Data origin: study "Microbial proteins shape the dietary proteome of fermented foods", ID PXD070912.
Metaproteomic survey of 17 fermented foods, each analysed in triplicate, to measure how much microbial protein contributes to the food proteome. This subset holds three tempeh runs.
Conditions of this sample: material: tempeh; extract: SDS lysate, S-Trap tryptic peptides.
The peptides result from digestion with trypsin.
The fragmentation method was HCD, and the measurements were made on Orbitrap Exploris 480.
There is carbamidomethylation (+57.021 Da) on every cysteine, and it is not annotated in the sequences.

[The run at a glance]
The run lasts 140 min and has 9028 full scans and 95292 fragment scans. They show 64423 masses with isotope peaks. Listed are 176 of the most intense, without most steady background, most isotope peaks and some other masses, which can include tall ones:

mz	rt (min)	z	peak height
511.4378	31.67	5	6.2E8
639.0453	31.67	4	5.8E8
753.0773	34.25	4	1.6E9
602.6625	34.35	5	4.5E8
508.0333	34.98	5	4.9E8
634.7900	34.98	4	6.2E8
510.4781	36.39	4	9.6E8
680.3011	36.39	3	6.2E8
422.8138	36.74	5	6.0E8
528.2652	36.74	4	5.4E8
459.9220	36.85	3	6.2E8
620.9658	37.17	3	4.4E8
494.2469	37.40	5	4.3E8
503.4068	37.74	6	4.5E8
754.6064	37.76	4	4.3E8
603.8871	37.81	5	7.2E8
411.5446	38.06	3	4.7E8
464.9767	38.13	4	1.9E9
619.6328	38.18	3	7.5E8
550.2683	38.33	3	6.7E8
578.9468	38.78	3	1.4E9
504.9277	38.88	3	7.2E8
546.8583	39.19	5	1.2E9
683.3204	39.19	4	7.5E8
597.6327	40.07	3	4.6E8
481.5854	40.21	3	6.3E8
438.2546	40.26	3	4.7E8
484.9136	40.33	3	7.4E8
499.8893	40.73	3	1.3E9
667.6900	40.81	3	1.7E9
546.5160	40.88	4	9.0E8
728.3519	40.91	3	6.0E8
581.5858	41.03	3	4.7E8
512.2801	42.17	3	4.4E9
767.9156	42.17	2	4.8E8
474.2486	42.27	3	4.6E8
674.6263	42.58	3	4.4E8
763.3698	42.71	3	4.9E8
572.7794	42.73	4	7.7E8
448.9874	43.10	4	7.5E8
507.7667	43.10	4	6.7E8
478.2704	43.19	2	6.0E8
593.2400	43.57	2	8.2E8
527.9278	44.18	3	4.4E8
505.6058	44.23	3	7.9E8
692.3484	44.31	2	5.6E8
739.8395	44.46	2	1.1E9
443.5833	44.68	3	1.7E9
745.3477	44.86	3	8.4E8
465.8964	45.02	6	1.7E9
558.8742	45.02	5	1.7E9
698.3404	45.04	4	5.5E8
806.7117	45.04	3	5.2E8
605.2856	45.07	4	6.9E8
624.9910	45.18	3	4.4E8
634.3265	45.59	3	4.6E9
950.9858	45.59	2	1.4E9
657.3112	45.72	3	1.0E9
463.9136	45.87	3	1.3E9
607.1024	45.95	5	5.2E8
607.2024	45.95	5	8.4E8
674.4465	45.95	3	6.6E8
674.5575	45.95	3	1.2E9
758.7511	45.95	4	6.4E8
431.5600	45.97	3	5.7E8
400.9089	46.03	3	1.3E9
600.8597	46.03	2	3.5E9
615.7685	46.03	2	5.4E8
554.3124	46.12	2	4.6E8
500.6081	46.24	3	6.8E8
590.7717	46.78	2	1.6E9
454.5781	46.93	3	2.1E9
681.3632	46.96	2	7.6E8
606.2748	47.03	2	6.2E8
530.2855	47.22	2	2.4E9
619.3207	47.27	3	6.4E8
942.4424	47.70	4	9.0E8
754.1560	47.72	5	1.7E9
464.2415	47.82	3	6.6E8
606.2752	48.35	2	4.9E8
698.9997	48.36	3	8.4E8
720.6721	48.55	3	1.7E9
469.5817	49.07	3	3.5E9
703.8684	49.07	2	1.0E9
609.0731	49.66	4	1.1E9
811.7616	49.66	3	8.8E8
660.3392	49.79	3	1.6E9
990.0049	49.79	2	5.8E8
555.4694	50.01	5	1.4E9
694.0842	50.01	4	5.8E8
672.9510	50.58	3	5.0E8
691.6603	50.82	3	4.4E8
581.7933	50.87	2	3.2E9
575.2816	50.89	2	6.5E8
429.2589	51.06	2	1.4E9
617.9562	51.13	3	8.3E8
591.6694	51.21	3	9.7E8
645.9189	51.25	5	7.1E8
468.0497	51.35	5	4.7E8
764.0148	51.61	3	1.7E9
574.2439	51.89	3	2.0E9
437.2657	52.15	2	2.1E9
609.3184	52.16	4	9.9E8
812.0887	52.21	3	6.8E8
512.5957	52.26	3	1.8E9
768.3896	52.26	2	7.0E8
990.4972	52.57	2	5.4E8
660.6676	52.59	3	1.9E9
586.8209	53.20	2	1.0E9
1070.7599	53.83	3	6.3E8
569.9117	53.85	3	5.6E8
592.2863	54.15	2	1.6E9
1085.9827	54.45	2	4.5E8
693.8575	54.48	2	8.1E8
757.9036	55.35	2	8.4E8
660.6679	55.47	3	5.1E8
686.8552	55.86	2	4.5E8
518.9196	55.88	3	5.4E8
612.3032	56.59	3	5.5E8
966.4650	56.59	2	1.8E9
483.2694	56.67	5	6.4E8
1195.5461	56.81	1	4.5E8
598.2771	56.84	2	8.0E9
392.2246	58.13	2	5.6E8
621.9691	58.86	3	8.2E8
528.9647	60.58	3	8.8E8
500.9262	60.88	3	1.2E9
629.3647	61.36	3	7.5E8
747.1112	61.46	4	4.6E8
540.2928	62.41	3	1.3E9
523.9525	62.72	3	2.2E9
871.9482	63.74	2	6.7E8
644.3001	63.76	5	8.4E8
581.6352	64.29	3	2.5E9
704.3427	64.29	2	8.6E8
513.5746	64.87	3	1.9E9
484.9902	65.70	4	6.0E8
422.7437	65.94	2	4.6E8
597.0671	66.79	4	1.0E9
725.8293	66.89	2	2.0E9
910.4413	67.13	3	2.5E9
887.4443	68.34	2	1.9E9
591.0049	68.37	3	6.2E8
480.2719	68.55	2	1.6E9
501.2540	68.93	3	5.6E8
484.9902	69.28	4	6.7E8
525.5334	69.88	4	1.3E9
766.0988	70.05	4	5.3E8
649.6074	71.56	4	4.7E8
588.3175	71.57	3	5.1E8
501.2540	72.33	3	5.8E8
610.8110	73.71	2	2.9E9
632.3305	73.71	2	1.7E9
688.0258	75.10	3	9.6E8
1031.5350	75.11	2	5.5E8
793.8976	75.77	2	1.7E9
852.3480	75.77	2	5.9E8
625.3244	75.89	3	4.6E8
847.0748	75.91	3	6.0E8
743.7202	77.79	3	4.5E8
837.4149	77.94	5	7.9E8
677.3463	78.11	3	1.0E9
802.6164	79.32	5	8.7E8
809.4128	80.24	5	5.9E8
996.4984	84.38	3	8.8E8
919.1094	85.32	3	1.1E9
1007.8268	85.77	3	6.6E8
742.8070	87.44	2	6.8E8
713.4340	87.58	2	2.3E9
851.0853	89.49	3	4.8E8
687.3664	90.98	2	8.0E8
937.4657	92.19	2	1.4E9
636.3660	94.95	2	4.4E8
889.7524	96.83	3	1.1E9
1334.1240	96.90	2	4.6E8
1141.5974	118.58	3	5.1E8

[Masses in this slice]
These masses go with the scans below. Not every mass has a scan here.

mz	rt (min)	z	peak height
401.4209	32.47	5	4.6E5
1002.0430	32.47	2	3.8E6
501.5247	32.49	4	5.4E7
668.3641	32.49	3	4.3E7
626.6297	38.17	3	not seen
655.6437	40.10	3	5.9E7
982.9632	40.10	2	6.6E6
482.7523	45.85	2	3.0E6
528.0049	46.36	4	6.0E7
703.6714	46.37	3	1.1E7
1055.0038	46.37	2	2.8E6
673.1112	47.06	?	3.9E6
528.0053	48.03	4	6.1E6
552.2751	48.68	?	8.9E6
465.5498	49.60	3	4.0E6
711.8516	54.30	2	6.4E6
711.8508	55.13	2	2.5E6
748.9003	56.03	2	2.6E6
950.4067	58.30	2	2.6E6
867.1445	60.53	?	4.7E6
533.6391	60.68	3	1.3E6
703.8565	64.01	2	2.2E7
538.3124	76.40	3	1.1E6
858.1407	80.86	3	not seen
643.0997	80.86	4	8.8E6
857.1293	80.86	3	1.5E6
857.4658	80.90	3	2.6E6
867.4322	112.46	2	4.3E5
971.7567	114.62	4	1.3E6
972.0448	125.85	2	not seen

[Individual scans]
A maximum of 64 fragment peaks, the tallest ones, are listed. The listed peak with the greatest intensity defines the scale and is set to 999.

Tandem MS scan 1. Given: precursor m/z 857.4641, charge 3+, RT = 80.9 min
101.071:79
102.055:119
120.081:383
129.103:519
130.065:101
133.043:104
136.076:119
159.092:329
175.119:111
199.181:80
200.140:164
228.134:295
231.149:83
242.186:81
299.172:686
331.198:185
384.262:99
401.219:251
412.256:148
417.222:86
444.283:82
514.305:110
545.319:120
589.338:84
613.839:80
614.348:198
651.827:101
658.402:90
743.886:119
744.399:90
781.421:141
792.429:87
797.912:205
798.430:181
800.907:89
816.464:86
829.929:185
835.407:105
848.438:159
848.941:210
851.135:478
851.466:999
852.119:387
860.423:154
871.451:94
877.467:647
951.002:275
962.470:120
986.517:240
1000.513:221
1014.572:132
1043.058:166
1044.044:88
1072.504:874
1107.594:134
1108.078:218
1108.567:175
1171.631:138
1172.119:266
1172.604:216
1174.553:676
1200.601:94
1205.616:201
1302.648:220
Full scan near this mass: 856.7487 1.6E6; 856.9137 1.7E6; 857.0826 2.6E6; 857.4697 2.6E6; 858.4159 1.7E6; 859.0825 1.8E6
Peak identities:
mz,ion
175.12,y1 +R
417.22,y3 +NQ
545.32,y4 +K
658.40,y5 +I
1014.57,y8 +ENL
877.47,y16 2+
951.00,y17 2+ +F
986.52,y18 2+ +A
1043.06,y19 2+ +L
1171.63,y21 2+ +KE
781.42,y21 3+
228.13,b2 +QV
816.46,b7
101.07,a1
200.14,a2
851.14,prec-H2O 3+
102.06,E immonium
120.08,F immonium
851.47,prec-H2O 3+ isotope
Ranked matches:
1. QVKELAFPAGSAQDIENLIKNQR as its M+1 isotope	0.99

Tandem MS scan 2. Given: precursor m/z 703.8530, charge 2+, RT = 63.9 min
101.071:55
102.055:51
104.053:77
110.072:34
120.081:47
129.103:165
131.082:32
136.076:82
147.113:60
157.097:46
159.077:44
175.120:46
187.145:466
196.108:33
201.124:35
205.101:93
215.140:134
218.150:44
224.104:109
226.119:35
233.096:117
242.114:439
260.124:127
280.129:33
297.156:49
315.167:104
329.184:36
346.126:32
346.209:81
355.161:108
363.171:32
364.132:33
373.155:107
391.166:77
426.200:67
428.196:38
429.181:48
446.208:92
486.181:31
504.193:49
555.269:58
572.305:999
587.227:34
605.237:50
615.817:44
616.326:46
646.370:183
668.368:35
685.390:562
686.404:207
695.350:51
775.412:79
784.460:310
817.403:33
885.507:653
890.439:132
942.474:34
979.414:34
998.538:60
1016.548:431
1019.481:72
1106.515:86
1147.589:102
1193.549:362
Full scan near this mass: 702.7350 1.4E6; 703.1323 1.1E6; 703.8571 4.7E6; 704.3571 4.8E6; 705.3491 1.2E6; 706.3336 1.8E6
Peak identities:
mz,ion
147.11,y1 +K
218.15,y2 +A
346.21,y3 +Q
572.31,y5 +PE
685.39,y6 +L
784.46,y7 +V
885.51,y8 +T
1016.55,y9 +M
1147.59,y10 +M
159.08,b2 +GT
260.12,b3 +T
391.17,b4 +M
129.10,y1-H2O
201.12,y2-NH3
329.18,y3-NH3
668.37,y6-NH3
998.54,y9-H2O
615.82,y11-H2O 2+
242.11,b3-H2O
373.16,b4-H2O
504.19,b5-H2O
817.40,b8-H2O
131.08,a2
363.17,a4
695.35,prec-NH3 2+
205.10,int TM-CO
233.10,int TM
355.16,int PEQ
426.20,int PEQA
101.07,Q immonium
102.06,E immonium
104.05,M immonium
Ranked matches:
1. GTTMMTVLPEQAK	0.99
Likely co-fragmented peptide: TISSEDEPFNLR [z=2] - y1 175.12, b2 215.14, y5 646.37, y6 775.41, y7 890.44, y8 1019.48, y9 1106.52, y10 1193.55

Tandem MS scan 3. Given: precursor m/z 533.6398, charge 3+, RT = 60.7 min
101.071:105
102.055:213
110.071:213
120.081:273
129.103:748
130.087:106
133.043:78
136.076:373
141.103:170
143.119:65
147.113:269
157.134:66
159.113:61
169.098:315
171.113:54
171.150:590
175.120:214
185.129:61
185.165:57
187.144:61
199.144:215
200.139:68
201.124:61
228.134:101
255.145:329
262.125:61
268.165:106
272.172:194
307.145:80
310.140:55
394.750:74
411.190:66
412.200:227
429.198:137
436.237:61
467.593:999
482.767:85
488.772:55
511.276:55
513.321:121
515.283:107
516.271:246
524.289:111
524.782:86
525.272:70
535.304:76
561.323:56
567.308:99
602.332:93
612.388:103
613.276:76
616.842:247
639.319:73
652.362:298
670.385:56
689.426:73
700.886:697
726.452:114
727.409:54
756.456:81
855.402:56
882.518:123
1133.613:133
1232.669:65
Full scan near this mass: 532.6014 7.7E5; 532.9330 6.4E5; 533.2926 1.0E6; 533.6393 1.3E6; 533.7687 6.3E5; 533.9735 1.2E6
Peak identities:
mz,ion
147.11,y1 +K
561.32,y5
689.43,y6 +K
394.75,y7 2+ +V
1133.61,y10 +SEE
567.31,y10 2+
1232.67,y11 +V
616.84,y11 2+
652.36,y12 2+ +A
700.89,y13 2+ +P
467.59,y13 3+
199.14,b2 +VV
129.10,y1-H2O
130.09,y1-NH3
515.28,y9-NH3 2+
171.15,a2
268.17,int VPA
102.06,E immonium
Ranked matches:
1. VVPAVSEEVKDSLVK	0.99

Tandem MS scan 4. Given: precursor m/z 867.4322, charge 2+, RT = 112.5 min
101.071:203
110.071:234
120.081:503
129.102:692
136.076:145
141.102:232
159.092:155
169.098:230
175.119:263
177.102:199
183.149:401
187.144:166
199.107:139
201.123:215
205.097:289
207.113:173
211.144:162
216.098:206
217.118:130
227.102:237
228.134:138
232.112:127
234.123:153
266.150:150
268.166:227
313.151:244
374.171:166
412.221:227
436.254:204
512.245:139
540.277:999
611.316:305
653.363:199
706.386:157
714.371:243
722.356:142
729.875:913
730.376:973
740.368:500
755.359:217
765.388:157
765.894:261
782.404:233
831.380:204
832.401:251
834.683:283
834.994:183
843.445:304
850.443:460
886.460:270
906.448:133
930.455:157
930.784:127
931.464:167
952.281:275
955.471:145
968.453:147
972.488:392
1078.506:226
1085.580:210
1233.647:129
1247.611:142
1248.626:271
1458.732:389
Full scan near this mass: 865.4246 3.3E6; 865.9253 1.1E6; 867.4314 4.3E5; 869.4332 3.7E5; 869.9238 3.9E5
Peak identities:
mz,ion
175.12,y1 +R
706.39,y6
843.45,y7 +H
972.49,y8 +E
1085.58,y9 +L
1458.73,y12 +PEF
729.88,y12 2+
765.39,y13 2+ +A
205.10,b2 +GF
955.47,y8-NH3
177.10,a2
374.17,int PEF
110.07,H immonium
120.08,F immonium
730.38,y12 2+ isotope
765.89,y13 2+ isotope
Ranked matches:
1. GFAPEFLEHAFVVDR	0.99

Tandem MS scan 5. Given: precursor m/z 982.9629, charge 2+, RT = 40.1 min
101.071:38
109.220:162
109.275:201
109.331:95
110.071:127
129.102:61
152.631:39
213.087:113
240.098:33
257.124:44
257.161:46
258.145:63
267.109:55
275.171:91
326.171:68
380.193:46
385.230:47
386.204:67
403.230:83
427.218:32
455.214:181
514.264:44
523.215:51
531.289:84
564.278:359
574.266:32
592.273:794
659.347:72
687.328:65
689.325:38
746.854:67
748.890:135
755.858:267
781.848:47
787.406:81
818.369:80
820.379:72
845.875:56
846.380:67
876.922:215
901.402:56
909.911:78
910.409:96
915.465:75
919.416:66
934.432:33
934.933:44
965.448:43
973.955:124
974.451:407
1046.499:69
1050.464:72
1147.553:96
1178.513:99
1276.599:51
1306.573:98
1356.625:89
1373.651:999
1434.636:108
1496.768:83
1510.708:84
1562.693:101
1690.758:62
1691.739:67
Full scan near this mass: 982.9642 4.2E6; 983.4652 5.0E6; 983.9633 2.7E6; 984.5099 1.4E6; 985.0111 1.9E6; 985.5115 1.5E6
Peak identities:
mz,ion
275.17,y2 +QK
403.23,y3 +Q
531.29,y4 +Q
659.35,y5 +Q
787.41,y6 +Q
915.47,y7 +Q
1046.50,y8 +M
1147.55,y9 +T
1276.60,y10 +E
1373.65,y11 +P
687.33,y11 2+
1510.71,y12 +H
755.86,y12 2+
820.38,y13 2+ +E
876.92,y14 2+ +I
934.43,y15 2+ +D
213.09,b2 +PD
326.17,b3 +I
455.21,b4 +E
592.27,b5 +H
689.33,b6 +P
818.37,b7 +E
919.42,b8 +T
1050.46,b9 +M
1178.51,b10 +Q
1306.57,b11 +Q
1434.64,b12 +Q
1562.69,b13 +Q
781.85,b13 2+
1690.76,b14 +Q
845.88,b14 2+
909.91,b15 2+ +Q
129.10,y1-H2O
257.16,y2-H2O
258.15,y2-NH3
386.20,y3-NH3
514.26,y4-NH3
1356.63,y11-NH3
746.85,y12-H2O 2+
574.27,b5-H2O
901.40,b8-H2O
427.22,a4
564.28,a5
973.96,prec-H2O 2+
974.45,prec-NH3 2+
257.12,int QQ
267.11,int EH
380.19,int IEH
101.07,Q immonium
110.07,H immonium
846.38,b14 2+ isotope
910.41,b15 2+ isotope
934.93,y15 2+ isotope
Ranked matches:
1. PDIEHPETMQQQQQQK	0.99

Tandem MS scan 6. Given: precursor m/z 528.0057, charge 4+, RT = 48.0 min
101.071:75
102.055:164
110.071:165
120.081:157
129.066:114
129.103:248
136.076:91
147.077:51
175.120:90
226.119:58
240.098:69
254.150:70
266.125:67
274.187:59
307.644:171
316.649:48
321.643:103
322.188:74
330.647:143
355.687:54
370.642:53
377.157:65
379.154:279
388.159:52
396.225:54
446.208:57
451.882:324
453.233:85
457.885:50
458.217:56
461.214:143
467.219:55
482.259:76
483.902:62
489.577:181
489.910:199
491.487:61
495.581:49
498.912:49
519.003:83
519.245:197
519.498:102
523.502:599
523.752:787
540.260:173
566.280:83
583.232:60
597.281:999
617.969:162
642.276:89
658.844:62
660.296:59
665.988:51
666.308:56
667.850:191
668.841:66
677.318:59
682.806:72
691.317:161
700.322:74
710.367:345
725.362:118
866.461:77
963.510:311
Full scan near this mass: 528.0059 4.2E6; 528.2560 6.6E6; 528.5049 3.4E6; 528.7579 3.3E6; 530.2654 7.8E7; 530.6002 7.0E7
Peak identities:
mz,ion
175.12,y1 +R
322.19,y2 +F
453.23,y3 +M
540.26,y4 +S
597.28,y5 +G
710.37,y6 +I
355.69,y6 2+
866.46,y8 +GV
963.51,y9 +P
482.26,y9 2+
667.85,y12 2+ +ENK
725.36,y13 2+ +D
617.97,y16 3+ +HQH
330.65,b5 2+
388.16,b6 2+ +D
700.32,b12 2+
467.22,b12 3+
658.84,y12-H2O 2+
240.10,b2-H2O
377.16,b3-H2O
642.28,b5-H2O
321.64,b5-H2O 2+
379.15,b6-H2O 2+
691.32,b12-H2O 2+
102.06,a1
523.50,prec-H2O 4+
523.75,prec-NH3 4+
254.15,int PGV
266.13,int QH
101.07,Q immonium
110.07,H immonium
120.08,F immonium
Ranked matches:
1. EQHQHDENKPGVIGSMFR	0.99

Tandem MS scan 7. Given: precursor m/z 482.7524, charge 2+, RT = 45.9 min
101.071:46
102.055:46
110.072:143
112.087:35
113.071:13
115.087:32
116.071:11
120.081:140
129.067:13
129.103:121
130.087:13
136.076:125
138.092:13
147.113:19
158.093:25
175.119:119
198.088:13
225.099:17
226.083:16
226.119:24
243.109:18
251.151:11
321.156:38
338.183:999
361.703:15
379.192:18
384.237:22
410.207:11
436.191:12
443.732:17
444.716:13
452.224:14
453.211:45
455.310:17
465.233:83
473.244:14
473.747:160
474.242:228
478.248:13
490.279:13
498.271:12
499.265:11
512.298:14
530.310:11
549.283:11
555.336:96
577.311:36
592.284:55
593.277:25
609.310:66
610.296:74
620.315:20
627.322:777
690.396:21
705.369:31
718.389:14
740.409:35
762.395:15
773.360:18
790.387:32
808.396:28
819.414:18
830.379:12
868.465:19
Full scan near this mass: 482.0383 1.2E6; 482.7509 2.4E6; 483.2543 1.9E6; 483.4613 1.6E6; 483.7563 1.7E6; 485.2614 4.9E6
Peak identities:
mz,ion
175.12,y1 +R
338.18,y2 +Y
453.21,y3 +D
609.31,y4 +R
361.70,y5 2+ +L
243.11,b2 +QN
512.30,b4 +LR
627.32,b5 +D
790.39,b6 +Y
158.09,y1-NH3
321.16,y2-NH3
592.28,y4-NH3
705.37,y5-NH3
819.41,y6-NH3
410.21,y6-NH3 2+
225.10,b2-H2O
226.08,b2-NH3
610.30,b5-NH3
773.36,b6-NH3
101.07,a1
762.40,a6
473.75,prec-H2O 2+
474.24,prec-NH3 2+
384.24,int NLR
499.27,int NLRD
112.09,R-NH3 immonium
136.08,Y immonium
Ranked matches:
1. QNLRDYR	0.99

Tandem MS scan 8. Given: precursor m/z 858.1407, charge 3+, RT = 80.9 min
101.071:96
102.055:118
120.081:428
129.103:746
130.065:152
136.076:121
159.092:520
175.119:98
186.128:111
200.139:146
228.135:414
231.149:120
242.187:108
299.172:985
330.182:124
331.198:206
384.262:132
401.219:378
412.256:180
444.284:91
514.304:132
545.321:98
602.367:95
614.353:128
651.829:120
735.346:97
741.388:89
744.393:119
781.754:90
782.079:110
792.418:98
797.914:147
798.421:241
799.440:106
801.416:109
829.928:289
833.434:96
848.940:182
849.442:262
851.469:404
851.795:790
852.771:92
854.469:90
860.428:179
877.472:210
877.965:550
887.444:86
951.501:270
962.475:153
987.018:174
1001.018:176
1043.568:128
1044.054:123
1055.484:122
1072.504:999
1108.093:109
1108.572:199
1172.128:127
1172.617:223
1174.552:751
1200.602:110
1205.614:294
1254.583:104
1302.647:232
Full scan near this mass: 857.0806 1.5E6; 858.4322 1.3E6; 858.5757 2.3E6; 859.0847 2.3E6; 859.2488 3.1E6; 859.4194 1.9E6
Peak identities: no assignments
Ranked matches: not identified

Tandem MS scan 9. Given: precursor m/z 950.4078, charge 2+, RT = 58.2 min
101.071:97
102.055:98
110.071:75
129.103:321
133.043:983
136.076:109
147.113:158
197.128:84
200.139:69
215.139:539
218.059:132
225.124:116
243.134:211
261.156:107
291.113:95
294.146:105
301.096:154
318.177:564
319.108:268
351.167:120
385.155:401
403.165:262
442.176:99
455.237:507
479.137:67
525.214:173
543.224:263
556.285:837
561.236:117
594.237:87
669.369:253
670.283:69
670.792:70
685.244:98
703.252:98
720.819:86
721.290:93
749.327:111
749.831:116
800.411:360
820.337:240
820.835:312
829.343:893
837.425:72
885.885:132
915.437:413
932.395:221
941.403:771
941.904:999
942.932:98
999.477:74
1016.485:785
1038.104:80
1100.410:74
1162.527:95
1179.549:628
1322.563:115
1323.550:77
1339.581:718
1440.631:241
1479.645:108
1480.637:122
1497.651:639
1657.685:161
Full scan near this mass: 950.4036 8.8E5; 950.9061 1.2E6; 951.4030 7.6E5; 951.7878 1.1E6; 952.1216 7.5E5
Peak identities:
mz,ion
147.11,y1 +K
261.16,y2 +N
318.18,y3 +G
455.24,y4 +H
556.29,y5 +T
669.37,y6 +I
800.41,y7 +M
915.44,y8 +D
1016.49,y9 +T
1179.55,y10 +Y
1339.58,y11 +C
1440.63,y12 +T
720.82,y12 2+
1497.65,y13 +G
749.33,y13 2+
1657.69,y14 +C
829.34,y14 2+
885.89,y15 2+ +L
243.13,b2 +EL
403.17,b3 +C
561.24,b5 +GT
1100.41,b9
820.34,b14 2+
129.10,y1-H2O
1162.53,y10-NH3
1322.56,y11-NH3
1479.65,y13-H2O
820.84,y14-NH3 2+
225.12,b2-H2O
385.16,b3-H2O
442.18,b4-H2O
543.22,b5-H2O
703.25,b6-H2O
102.06,a1
215.14,a2
941.40,prec-H2O 2+
218.06,int CG
301.10,int CGT-H2O
319.11,int CGT
479.14,int CGTC
110.07,H immonium
133.04,C(cam) immonium
136.08,Y immonium
749.83,y13 2+ isotope
941.90,prec-H2O 2+ isotope
1480.64,y13-H2O isotope
Ranked matches:
1. ELCGTCYTDMITHGNK	0.99

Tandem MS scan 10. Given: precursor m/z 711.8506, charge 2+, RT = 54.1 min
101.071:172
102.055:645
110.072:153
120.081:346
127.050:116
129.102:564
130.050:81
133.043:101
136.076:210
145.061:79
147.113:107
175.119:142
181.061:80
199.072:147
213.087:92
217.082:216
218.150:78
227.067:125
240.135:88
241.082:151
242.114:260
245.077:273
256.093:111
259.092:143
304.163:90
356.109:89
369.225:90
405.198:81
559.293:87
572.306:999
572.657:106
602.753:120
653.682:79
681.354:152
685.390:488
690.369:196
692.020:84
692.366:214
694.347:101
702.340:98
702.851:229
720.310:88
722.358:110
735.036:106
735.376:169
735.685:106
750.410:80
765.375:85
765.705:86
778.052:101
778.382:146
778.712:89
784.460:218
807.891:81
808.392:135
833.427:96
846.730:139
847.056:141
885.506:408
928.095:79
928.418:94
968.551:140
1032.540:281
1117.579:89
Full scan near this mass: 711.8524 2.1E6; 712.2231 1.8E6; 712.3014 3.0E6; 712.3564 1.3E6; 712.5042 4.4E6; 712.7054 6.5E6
Compared with scan 2, this peptide measures about 16.00 Da heavier. Shared peaks include that scan's y1, y2, y5, y6, y7 and y8. Moved by the same mass: scan 2's y9 to 1032.54.
Peak identities:
mz,ion
147.11,y1 +K
218.15,y2 +A
572.31,y5 +PEQ
685.39,y6 +L
784.46,y7 +V
885.51,y8 +T
1032.54,y9 +M[Oxidation]
129.10,y1-H2O
242.11,b3-H2O
720.31,b7-H2O
702.85,prec-H2O 2+
101.07,Q immonium
102.06,E immonium
Ranked matches:
1. GTTMM[Oxidation]TVLPEQAK	0.98

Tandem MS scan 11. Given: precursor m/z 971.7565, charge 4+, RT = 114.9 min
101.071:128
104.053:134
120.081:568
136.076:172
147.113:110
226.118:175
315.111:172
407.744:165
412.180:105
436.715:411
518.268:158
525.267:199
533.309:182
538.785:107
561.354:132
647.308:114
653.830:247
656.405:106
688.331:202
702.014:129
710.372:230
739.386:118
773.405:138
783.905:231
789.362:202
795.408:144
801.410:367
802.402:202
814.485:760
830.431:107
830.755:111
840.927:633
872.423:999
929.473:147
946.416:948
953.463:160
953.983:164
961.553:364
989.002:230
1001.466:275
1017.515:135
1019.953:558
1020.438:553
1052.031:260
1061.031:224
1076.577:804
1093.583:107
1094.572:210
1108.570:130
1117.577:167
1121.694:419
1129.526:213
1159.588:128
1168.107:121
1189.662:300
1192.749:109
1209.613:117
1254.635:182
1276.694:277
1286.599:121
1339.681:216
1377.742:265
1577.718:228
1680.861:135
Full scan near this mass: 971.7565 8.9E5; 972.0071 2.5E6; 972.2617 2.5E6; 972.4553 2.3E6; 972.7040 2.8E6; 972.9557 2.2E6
Peak identities:
mz,ion
147.11,y1 +K
533.31,y4 +SWL
814.49,y7 +PAL
407.74,y7 2+
961.55,y8 +F
1076.58,y9 +D
1189.66,y10 +L
1276.69,y11 +S
1377.74,y12 +T
1094.57,b10
653.83,b12 2+ +PD
710.37,b13 2+ +I
783.91,b14 2+ +F
1680.86,b15 +N
840.93,b15 2+
989.00,b18 2+ +PQA
1017.52,b19 2+ +G
1061.03,b20 2+ +S
1117.58,b21 2+ +I
1093.58,y21-H2O 2+
1052.03,b20-H2O 2+
1108.57,b21-H2O 2+
1209.61,b23-H2O 2+
226.12,int PQ
101.07,Q immonium
120.08,F immonium
Ranked matches:
1. LRHNIGQTSSPDIFNPQAGSITTATSLDFPALSWLK	0.99

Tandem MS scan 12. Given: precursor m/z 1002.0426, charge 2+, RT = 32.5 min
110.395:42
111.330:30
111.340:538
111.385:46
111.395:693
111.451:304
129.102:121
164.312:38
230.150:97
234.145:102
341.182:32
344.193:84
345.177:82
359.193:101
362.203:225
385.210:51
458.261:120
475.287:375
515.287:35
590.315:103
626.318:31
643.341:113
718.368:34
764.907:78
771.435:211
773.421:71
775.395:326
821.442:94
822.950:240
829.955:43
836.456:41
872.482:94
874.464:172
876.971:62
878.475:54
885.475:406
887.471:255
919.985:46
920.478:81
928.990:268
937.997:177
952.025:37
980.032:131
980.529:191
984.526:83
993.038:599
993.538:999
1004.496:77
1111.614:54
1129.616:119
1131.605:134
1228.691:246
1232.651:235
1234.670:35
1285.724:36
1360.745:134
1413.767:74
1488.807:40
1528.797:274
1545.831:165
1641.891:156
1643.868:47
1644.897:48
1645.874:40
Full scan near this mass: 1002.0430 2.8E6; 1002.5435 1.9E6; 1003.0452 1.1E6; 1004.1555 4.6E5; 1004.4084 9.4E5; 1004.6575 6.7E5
Peak identities:
mz,ion
234.15,y2 +SK
362.20,y3 +Q
475.29,y4 +I
590.32,y5 +D
718.37,y6 +Q
775.40,y7 +G
874.46,y8 +V
1131.61,y10 +KE
1232.65,y11 +T
1360.75,y12 +K
1488.81,y13 +Q
1545.83,y14 +G
773.42,y14 2+
1644.90,y15 +V
822.95,y15 2+
887.47,y16 2+ +E
230.15,b2 +TK
359.19,b3 +E
458.26,b4 +V
515.29,b5 +G
643.34,b6 +Q
771.44,b7 +K
872.48,b8 +T
1129.62,b10 +KE
1228.69,b11 +V
1285.72,b12 +G
1413.77,b13 +Q
1528.80,b14 +D
764.91,b14 2+
1641.89,b15 +I
821.44,b15 2+
885.48,b16 2+ +Q
928.99,b17 2+ +S
129.10,y1-H2O
344.19,y3-H2O
345.18,y3-NH3
878.48,y16-H2O 2+
341.18,b3-H2O
626.32,b6-NH3
1111.61,b10-H2O
919.99,b17-H2O 2+
920.48,b17-NH3 2+
993.04,prec-H2O 2+
993.54,prec-NH3 2+
Ranked matches:
1. TKEVGQKTKEVGQDIQSK	0.98

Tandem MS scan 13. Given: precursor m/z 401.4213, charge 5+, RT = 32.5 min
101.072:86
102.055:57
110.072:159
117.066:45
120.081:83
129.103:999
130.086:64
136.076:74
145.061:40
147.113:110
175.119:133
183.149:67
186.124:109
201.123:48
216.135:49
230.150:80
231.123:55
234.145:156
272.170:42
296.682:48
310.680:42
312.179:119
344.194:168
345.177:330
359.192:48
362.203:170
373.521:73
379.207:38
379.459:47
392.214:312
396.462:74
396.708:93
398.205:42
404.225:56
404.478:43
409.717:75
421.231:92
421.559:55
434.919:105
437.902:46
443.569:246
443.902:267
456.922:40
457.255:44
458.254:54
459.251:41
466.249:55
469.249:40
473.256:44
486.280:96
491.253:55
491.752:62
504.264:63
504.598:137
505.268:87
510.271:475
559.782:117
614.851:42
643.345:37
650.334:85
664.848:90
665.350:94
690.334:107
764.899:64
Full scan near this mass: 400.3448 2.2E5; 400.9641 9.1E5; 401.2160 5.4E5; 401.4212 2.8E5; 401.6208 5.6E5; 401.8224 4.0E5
The same neutral mass as scan 12, at another charge and at about the same time. The peaks in common include scan 12's b2, b3, b4, b6, b14 2+, y2 and y3.
Peak identities:
mz,ion
147.11,y1 +K
234.15,y2 +S
362.20,y3 +Q
230.15,b2 +TK
359.19,b3 +E
458.25,b4 +V
643.35,b6 +GQ
614.85,b11 2+
764.90,b14 2+ +GQD
510.27,b14 3+
129.10,y1-H2O
130.09,y1-NH3
216.14,y2-H2O
344.19,y3-H2O
345.18,y3-NH3
101.07,Q immonium
102.06,E immonium
Ranked matches:
1. TKEVGQKTKEVGQDIQSK	0.99

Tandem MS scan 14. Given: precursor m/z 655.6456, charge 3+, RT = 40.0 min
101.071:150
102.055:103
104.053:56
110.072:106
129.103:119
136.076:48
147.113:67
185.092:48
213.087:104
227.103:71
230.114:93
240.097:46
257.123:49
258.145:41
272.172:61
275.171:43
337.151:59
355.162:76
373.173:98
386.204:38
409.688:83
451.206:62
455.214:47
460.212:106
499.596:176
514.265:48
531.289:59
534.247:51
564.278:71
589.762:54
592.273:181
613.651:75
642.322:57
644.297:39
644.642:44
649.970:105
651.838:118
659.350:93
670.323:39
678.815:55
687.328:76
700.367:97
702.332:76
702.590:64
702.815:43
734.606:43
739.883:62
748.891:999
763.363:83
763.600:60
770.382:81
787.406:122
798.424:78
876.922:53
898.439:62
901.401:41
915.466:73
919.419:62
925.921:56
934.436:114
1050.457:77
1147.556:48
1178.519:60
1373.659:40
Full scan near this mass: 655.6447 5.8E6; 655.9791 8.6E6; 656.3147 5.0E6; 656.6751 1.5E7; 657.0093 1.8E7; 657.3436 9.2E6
The same neutral mass as scan 5, in a different charge state and at about the same time. Recurring here: scan 5's y5, y6, y7, y9, y11, y11 2+, y14 2+ and y15 2+.
Peak identities:
mz,ion
147.11,y1 +K
275.17,y2 +Q
531.29,y4 +QQ
659.35,y5 +Q
787.41,y6 +Q
915.47,y7 +Q
1147.56,y9 +TM
1373.66,y11 +PE
687.33,y11 2+
876.92,y14 2+ +IEH
934.44,y15 2+ +D
213.09,b2 +PD
455.21,b4 +IE
592.27,b5 +H
409.69,b7 2+ +PE
919.42,b8 +T
460.21,b8 2+
1050.46,b9 +M
1178.52,b10 +Q
589.76,b10 2+
129.10,y1-H2O
258.15,y2-NH3
386.20,y3-NH3
514.27,y4-NH3
642.32,y5-NH3
770.38,y6-NH3
898.44,y7-NH3
678.82,y11-NH3 2+
925.92,y15-NH3 2+
901.40,b8-H2O
451.21,b8-H2O 2+
185.09,a2
564.28,a5
649.97,prec-NH3 3+
227.10,int PE
257.12,int QQ
101.07,Q immonium
102.06,E immonium
104.05,M immonium
110.07,H immonium
Ranked matches:
1. PDIEHPETMQQQQQQK	0.99

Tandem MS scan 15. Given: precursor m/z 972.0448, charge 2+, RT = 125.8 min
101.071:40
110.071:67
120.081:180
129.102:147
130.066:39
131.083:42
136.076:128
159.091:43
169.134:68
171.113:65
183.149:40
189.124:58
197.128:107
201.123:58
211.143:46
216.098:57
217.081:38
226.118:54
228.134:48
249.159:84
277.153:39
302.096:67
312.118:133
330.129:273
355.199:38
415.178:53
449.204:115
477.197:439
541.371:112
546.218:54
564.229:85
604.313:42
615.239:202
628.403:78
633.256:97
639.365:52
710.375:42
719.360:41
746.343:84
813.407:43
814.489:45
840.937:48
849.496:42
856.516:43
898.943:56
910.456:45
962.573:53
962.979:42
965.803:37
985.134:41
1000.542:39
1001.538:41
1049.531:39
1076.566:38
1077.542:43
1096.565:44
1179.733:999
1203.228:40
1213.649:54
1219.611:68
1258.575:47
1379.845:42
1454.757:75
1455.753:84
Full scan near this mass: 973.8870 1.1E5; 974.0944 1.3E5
Peak identities:
mz,ion
541.37,y5
628.40,y6 +S
856.52,y8 +DI
1179.73,y11 +PII
1379.85,y13 +SI
330.13,b3 +[Acetyl]-ATD
477.20,b4 +F
564.23,b5 +S
129.10,y1-H2O
201.12,y2-NH3
312.12,b3-H2O
546.22,b5-H2O
633.26,b6-H2O
449.20,a4
183.15,int IP-CO
211.14,int IP
217.08,int TD
120.08,F immonium
Ranked matches:
1. [Acetyl]-ATDFSSIPIIDISPLLAK	0.90

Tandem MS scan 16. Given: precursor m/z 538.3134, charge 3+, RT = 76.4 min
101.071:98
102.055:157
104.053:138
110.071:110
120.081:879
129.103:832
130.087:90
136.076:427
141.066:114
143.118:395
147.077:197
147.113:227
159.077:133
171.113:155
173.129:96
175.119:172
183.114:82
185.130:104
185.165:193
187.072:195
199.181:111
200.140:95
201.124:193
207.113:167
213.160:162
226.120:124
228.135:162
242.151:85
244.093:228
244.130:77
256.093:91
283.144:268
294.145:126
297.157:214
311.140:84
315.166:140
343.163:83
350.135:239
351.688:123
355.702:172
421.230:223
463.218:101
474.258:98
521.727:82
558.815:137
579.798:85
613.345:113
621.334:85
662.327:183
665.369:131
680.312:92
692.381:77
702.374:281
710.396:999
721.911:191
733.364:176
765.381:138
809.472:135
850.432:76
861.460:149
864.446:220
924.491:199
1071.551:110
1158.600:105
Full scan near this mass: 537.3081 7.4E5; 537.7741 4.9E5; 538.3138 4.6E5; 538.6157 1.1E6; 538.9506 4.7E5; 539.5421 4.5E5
Peak identities:
mz,ion
175.12,y1 +R
283.14,y5 2+
662.33,y6 +P
733.36,y7 +A
861.46,y8 +K
558.82,y11 2+ +AAI
665.37,y13 2+ +NV
721.91,y14 2+ +L
171.11,b2 +GI
143.12,a2
226.12,int APG
242.15,int VAA
102.06,E immonium
120.08,F immonium
Ranked matches:
1. GILNVAAIKAPGFGER	0.99
Likely co-fragmented peptide: ADGVLSFDVPTSLHR [z=3] - b2 187.07, b3 244.09, b4 343.16, y5 613.35, y6 710.40, y8 924.49, y10 1158.60

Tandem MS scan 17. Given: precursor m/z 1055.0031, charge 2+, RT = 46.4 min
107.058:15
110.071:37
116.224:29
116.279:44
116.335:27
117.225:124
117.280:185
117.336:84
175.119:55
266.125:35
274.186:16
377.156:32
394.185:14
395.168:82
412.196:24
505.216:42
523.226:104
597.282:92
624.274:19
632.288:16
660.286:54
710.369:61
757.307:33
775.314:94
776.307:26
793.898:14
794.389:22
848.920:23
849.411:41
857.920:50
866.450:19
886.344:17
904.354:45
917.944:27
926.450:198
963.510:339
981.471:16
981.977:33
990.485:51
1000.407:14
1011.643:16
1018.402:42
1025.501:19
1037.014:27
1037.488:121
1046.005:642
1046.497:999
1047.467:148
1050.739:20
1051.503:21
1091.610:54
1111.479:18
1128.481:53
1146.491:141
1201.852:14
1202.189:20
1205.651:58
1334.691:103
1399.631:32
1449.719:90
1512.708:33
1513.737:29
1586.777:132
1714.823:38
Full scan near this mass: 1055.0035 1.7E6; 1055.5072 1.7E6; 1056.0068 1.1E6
Same neutral mass as scan 6, in a different charge state, but 2 min earlier. The peaks in common include that scan's y1, y5, y6, y8 and y9.
Peak identities:
mz,ion
175.12,y1 +R
597.28,y5
710.37,y6 +I
866.45,y8 +GV
963.51,y9 +P
1091.61,y10 +K
1205.65,y11 +N
1334.69,y12 +E
1449.72,y13 +D
1586.78,y14 +H
793.90,y14 2+
1714.82,y15 +Q
857.92,y15 2+
926.45,y16 2+ +H
990.49,y17 2+ +Q
395.17,b3 +EQH
523.23,b4 +Q
660.29,b5 +H
775.31,b6 +D
904.35,b7 +E
1018.40,b8 +N
1146.49,b9 +K
1399.63,b12 +PGV
1512.71,b13 +I
848.92,y15-H2O 2+
849.41,y15-NH3 2+
917.94,y16-NH3 2+
981.47,y17-H2O 2+
981.98,y17-NH3 2+
377.16,b3-H2O
505.22,b4-H2O
757.31,b6-H2O
886.34,b7-H2O
1128.48,b9-H2O
632.29,a5
1046.01,prec-H2O 2+
1046.50,prec-NH3 2+
266.13,int QH
394.19,int QHQ
110.07,H immonium
Ranked matches:
1. EQHQHDENKPGVIGSMFR	0.99

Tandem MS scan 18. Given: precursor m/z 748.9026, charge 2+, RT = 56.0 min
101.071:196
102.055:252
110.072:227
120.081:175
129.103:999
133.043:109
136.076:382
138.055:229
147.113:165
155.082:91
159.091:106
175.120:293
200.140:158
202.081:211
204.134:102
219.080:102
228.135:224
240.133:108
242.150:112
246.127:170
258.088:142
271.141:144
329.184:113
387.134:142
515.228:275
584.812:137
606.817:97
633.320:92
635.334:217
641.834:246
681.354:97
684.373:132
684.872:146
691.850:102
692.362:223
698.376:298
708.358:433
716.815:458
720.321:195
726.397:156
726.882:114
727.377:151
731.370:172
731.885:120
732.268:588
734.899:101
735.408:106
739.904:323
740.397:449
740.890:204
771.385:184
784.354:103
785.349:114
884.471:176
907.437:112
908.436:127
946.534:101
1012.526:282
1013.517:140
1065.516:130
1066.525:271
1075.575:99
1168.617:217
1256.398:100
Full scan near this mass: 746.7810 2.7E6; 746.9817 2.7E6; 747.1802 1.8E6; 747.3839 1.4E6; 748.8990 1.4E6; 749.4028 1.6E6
Peak identities: no assignments
Ranked matches: no peptide assigned

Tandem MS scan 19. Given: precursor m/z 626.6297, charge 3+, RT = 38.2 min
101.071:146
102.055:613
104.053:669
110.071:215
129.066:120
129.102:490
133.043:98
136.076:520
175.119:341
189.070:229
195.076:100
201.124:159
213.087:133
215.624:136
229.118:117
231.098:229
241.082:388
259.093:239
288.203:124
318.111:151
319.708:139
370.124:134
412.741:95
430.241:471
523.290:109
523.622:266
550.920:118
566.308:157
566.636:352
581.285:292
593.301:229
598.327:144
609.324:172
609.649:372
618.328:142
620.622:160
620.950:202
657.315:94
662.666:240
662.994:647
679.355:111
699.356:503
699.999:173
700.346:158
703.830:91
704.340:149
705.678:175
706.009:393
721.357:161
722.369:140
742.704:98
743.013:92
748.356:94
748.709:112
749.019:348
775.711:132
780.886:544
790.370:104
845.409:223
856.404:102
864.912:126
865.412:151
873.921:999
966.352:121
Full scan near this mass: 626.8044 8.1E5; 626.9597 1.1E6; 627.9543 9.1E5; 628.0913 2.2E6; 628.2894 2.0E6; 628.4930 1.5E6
Peak identities:
mz,ion
598.33,y10 2+
699.36,y12 2+ +SD
780.89,y13 2+ +Y
845.41,y14 2+ +E
873.92,y15 2+ +G
189.07,b2 +MG
318.11,b3 +E
129.10,y1-H2O
864.91,y15-H2O 2+
865.41,y15-NH3 2+
620.62,prec-H2O 3+
620.95,prec-NH3 3+
101.07,Q immonium
102.06,E immonium
104.05,M immonium
136.08,Y immonium
Ranked matches:
1. MGEYSDYATQKARETK	0.90

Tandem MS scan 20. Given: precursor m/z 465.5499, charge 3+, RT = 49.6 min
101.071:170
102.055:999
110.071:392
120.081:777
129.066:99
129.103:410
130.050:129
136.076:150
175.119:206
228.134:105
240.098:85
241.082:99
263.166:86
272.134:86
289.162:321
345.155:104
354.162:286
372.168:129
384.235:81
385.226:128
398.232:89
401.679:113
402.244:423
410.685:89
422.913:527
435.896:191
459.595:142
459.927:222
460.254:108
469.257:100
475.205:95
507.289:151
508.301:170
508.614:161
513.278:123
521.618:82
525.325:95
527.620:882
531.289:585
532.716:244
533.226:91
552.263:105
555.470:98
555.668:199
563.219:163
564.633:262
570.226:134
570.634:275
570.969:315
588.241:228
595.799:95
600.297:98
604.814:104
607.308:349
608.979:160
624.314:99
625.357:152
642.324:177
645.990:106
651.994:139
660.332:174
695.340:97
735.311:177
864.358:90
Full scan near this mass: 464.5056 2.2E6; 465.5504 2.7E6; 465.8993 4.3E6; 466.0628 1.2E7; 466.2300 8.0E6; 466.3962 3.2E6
Peak identities:
mz,ion
175.12,y1 +R
289.16,y2 +N
402.24,y3 +I
531.29,y4 +E
660.33,y5 +E
372.17,b3 +SFH
588.24,b5 +SE
735.31,b6 +F
864.36,b7 +E
272.13,y2-NH3
384.24,y3-H2O
513.28,y4-H2O
642.32,y5-H2O
570.23,b5-H2O
102.06,E immonium
110.07,H immonium
120.08,F immonium
Ranked matches:
1. SFHSEFEEINR	0.99

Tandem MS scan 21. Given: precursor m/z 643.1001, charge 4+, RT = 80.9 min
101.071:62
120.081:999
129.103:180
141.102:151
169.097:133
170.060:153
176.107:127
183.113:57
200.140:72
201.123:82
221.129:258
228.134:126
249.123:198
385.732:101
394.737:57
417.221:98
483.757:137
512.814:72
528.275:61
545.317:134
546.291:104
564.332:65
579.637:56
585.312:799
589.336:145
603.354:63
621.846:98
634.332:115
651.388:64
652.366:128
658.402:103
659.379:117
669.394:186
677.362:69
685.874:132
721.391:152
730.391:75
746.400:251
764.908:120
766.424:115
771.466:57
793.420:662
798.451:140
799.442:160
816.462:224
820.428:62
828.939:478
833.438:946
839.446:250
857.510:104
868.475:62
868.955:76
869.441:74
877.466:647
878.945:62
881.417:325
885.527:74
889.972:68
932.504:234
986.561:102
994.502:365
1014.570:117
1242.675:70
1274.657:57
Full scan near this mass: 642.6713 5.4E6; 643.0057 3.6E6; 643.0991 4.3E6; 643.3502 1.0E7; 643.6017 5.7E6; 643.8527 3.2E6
Peak identities:
mz,ion
417.22,y3 +NQR
545.32,y4 +K
658.40,y5 +I
885.53,y7 +NL
1014.57,y8 +E
564.33,y9 2+ +I
1242.68,y10 +D
621.85,y10 2+
685.87,y11 2+ +Q
721.39,y12 2+ +A
764.91,y13 2+ +S
793.42,y14 2+ +G
828.94,y15 2+ +A
877.47,y16 2+ +P
585.31,y16 3+
634.33,y17 3+ +F
228.13,b2 +QV
669.39,b6
816.46,b7 +F
677.36,y11-NH3 2+
820.43,y15-NH3 2+
868.96,y16-NH3 2+
651.39,b6-H2O
652.37,b6-NH3
798.45,b7-H2O
799.44,b7-NH3
101.07,a1
200.14,a2
141.10,int PA-CO
169.10,int PA
120.08,F immonium
Ranked matches:
1. QVKELAFPAGSAQDIENLIKNQR	0.99
Likely co-fragmented peptide: FTFAGKDNIVSSLDNVAK [z=3] - b2 249.12, y5 546.29, y7 746.40, y8 833.44, b8 881.42, y9 932.50, b9 994.50, y12 1274.66

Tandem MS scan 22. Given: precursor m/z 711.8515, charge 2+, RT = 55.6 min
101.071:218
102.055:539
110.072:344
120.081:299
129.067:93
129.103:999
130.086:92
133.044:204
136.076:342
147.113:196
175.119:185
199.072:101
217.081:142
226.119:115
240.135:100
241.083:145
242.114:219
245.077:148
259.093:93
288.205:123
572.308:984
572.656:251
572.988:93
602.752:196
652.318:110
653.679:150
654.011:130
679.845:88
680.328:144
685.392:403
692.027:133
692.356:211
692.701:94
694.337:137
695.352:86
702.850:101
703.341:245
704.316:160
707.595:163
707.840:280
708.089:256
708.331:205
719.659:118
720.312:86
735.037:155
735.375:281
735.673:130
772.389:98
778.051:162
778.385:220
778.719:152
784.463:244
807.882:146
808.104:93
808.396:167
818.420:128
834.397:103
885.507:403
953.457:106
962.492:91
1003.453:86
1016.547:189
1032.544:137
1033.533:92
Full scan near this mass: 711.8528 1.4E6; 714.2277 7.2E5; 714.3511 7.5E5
The same precursor as scan 10. Recurring here: that scan's y1, y5, y6, y7, y8 and y9.
Peak identities:
mz,ion
147.11,y1 +K
572.31,y5
685.39,y6 +L
784.46,y7 +V
885.51,y8 +T
1032.54,y9 +M[Oxidation]
129.10,y1-H2O
130.09,y1-NH3
242.11,b3-H2O
720.31,b7-H2O
702.85,prec-H2O 2+
703.34,prec-NH3 2+
101.07,Q immonium
102.06,E immonium
Ranked matches:
1. GTTMM[Oxidation]TVLPEQAK	0.60
2. GTTM[Oxidation]MTVLPEQAK	0.35
Too few site-determining ions to place the modification firmly.

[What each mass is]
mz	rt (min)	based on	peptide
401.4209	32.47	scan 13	TKEVGQKTKEVGQDIQSK
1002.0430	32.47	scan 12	TKEVGQKTKEVGQDIQSK
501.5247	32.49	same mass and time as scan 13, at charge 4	TKEVGQKTKEVGQDIQSK
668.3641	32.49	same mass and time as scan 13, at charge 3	TKEVGQKTKEVGQDIQSK
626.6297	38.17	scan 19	MGEYSDYATQKARETK
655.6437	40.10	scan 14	PDIEHPETMQQQQQQK
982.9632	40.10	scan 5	PDIEHPETMQQQQQQK
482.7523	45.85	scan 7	QNLRDYR
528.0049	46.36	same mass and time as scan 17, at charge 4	EQHQHDENKPGVIGSMFR
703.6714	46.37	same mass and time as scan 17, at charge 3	EQHQHDENKPGVIGSMFR
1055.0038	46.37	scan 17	EQHQHDENKPGVIGSMFR
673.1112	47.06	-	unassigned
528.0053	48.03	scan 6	EQHQHDENKPGVIGSMFR
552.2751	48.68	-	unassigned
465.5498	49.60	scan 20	SFHSEFEEINR
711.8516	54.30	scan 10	GTTMM[Oxidation]TVLPEQAK
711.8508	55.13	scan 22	GTTMM[Oxidation]TVLPEQAK (site uncertain)
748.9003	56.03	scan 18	unassigned
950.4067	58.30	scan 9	ELCGTCYTDMITHGNK
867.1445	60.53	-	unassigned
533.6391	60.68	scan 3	VVPAVSEEVKDSLVK
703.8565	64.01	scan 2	GTTMMTVLPEQAK
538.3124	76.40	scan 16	GILNVAAIKAPGFGER
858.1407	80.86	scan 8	unassigned
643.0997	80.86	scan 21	QVKELAFPAGSAQDIENLIKNQR
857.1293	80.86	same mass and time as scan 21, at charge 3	QVKELAFPAGSAQDIENLIKNQR
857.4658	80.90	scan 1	QVKELAFPAGSAQDIENLIKNQR as its M+1 isotope
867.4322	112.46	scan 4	GFAPEFLEHAFVVDR
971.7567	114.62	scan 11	LRHNIGQTSSPDIFNPQAGSITTATSLDFPALSWLK
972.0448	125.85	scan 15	[Acetyl]-ATDFSSIPIIDISPLLAK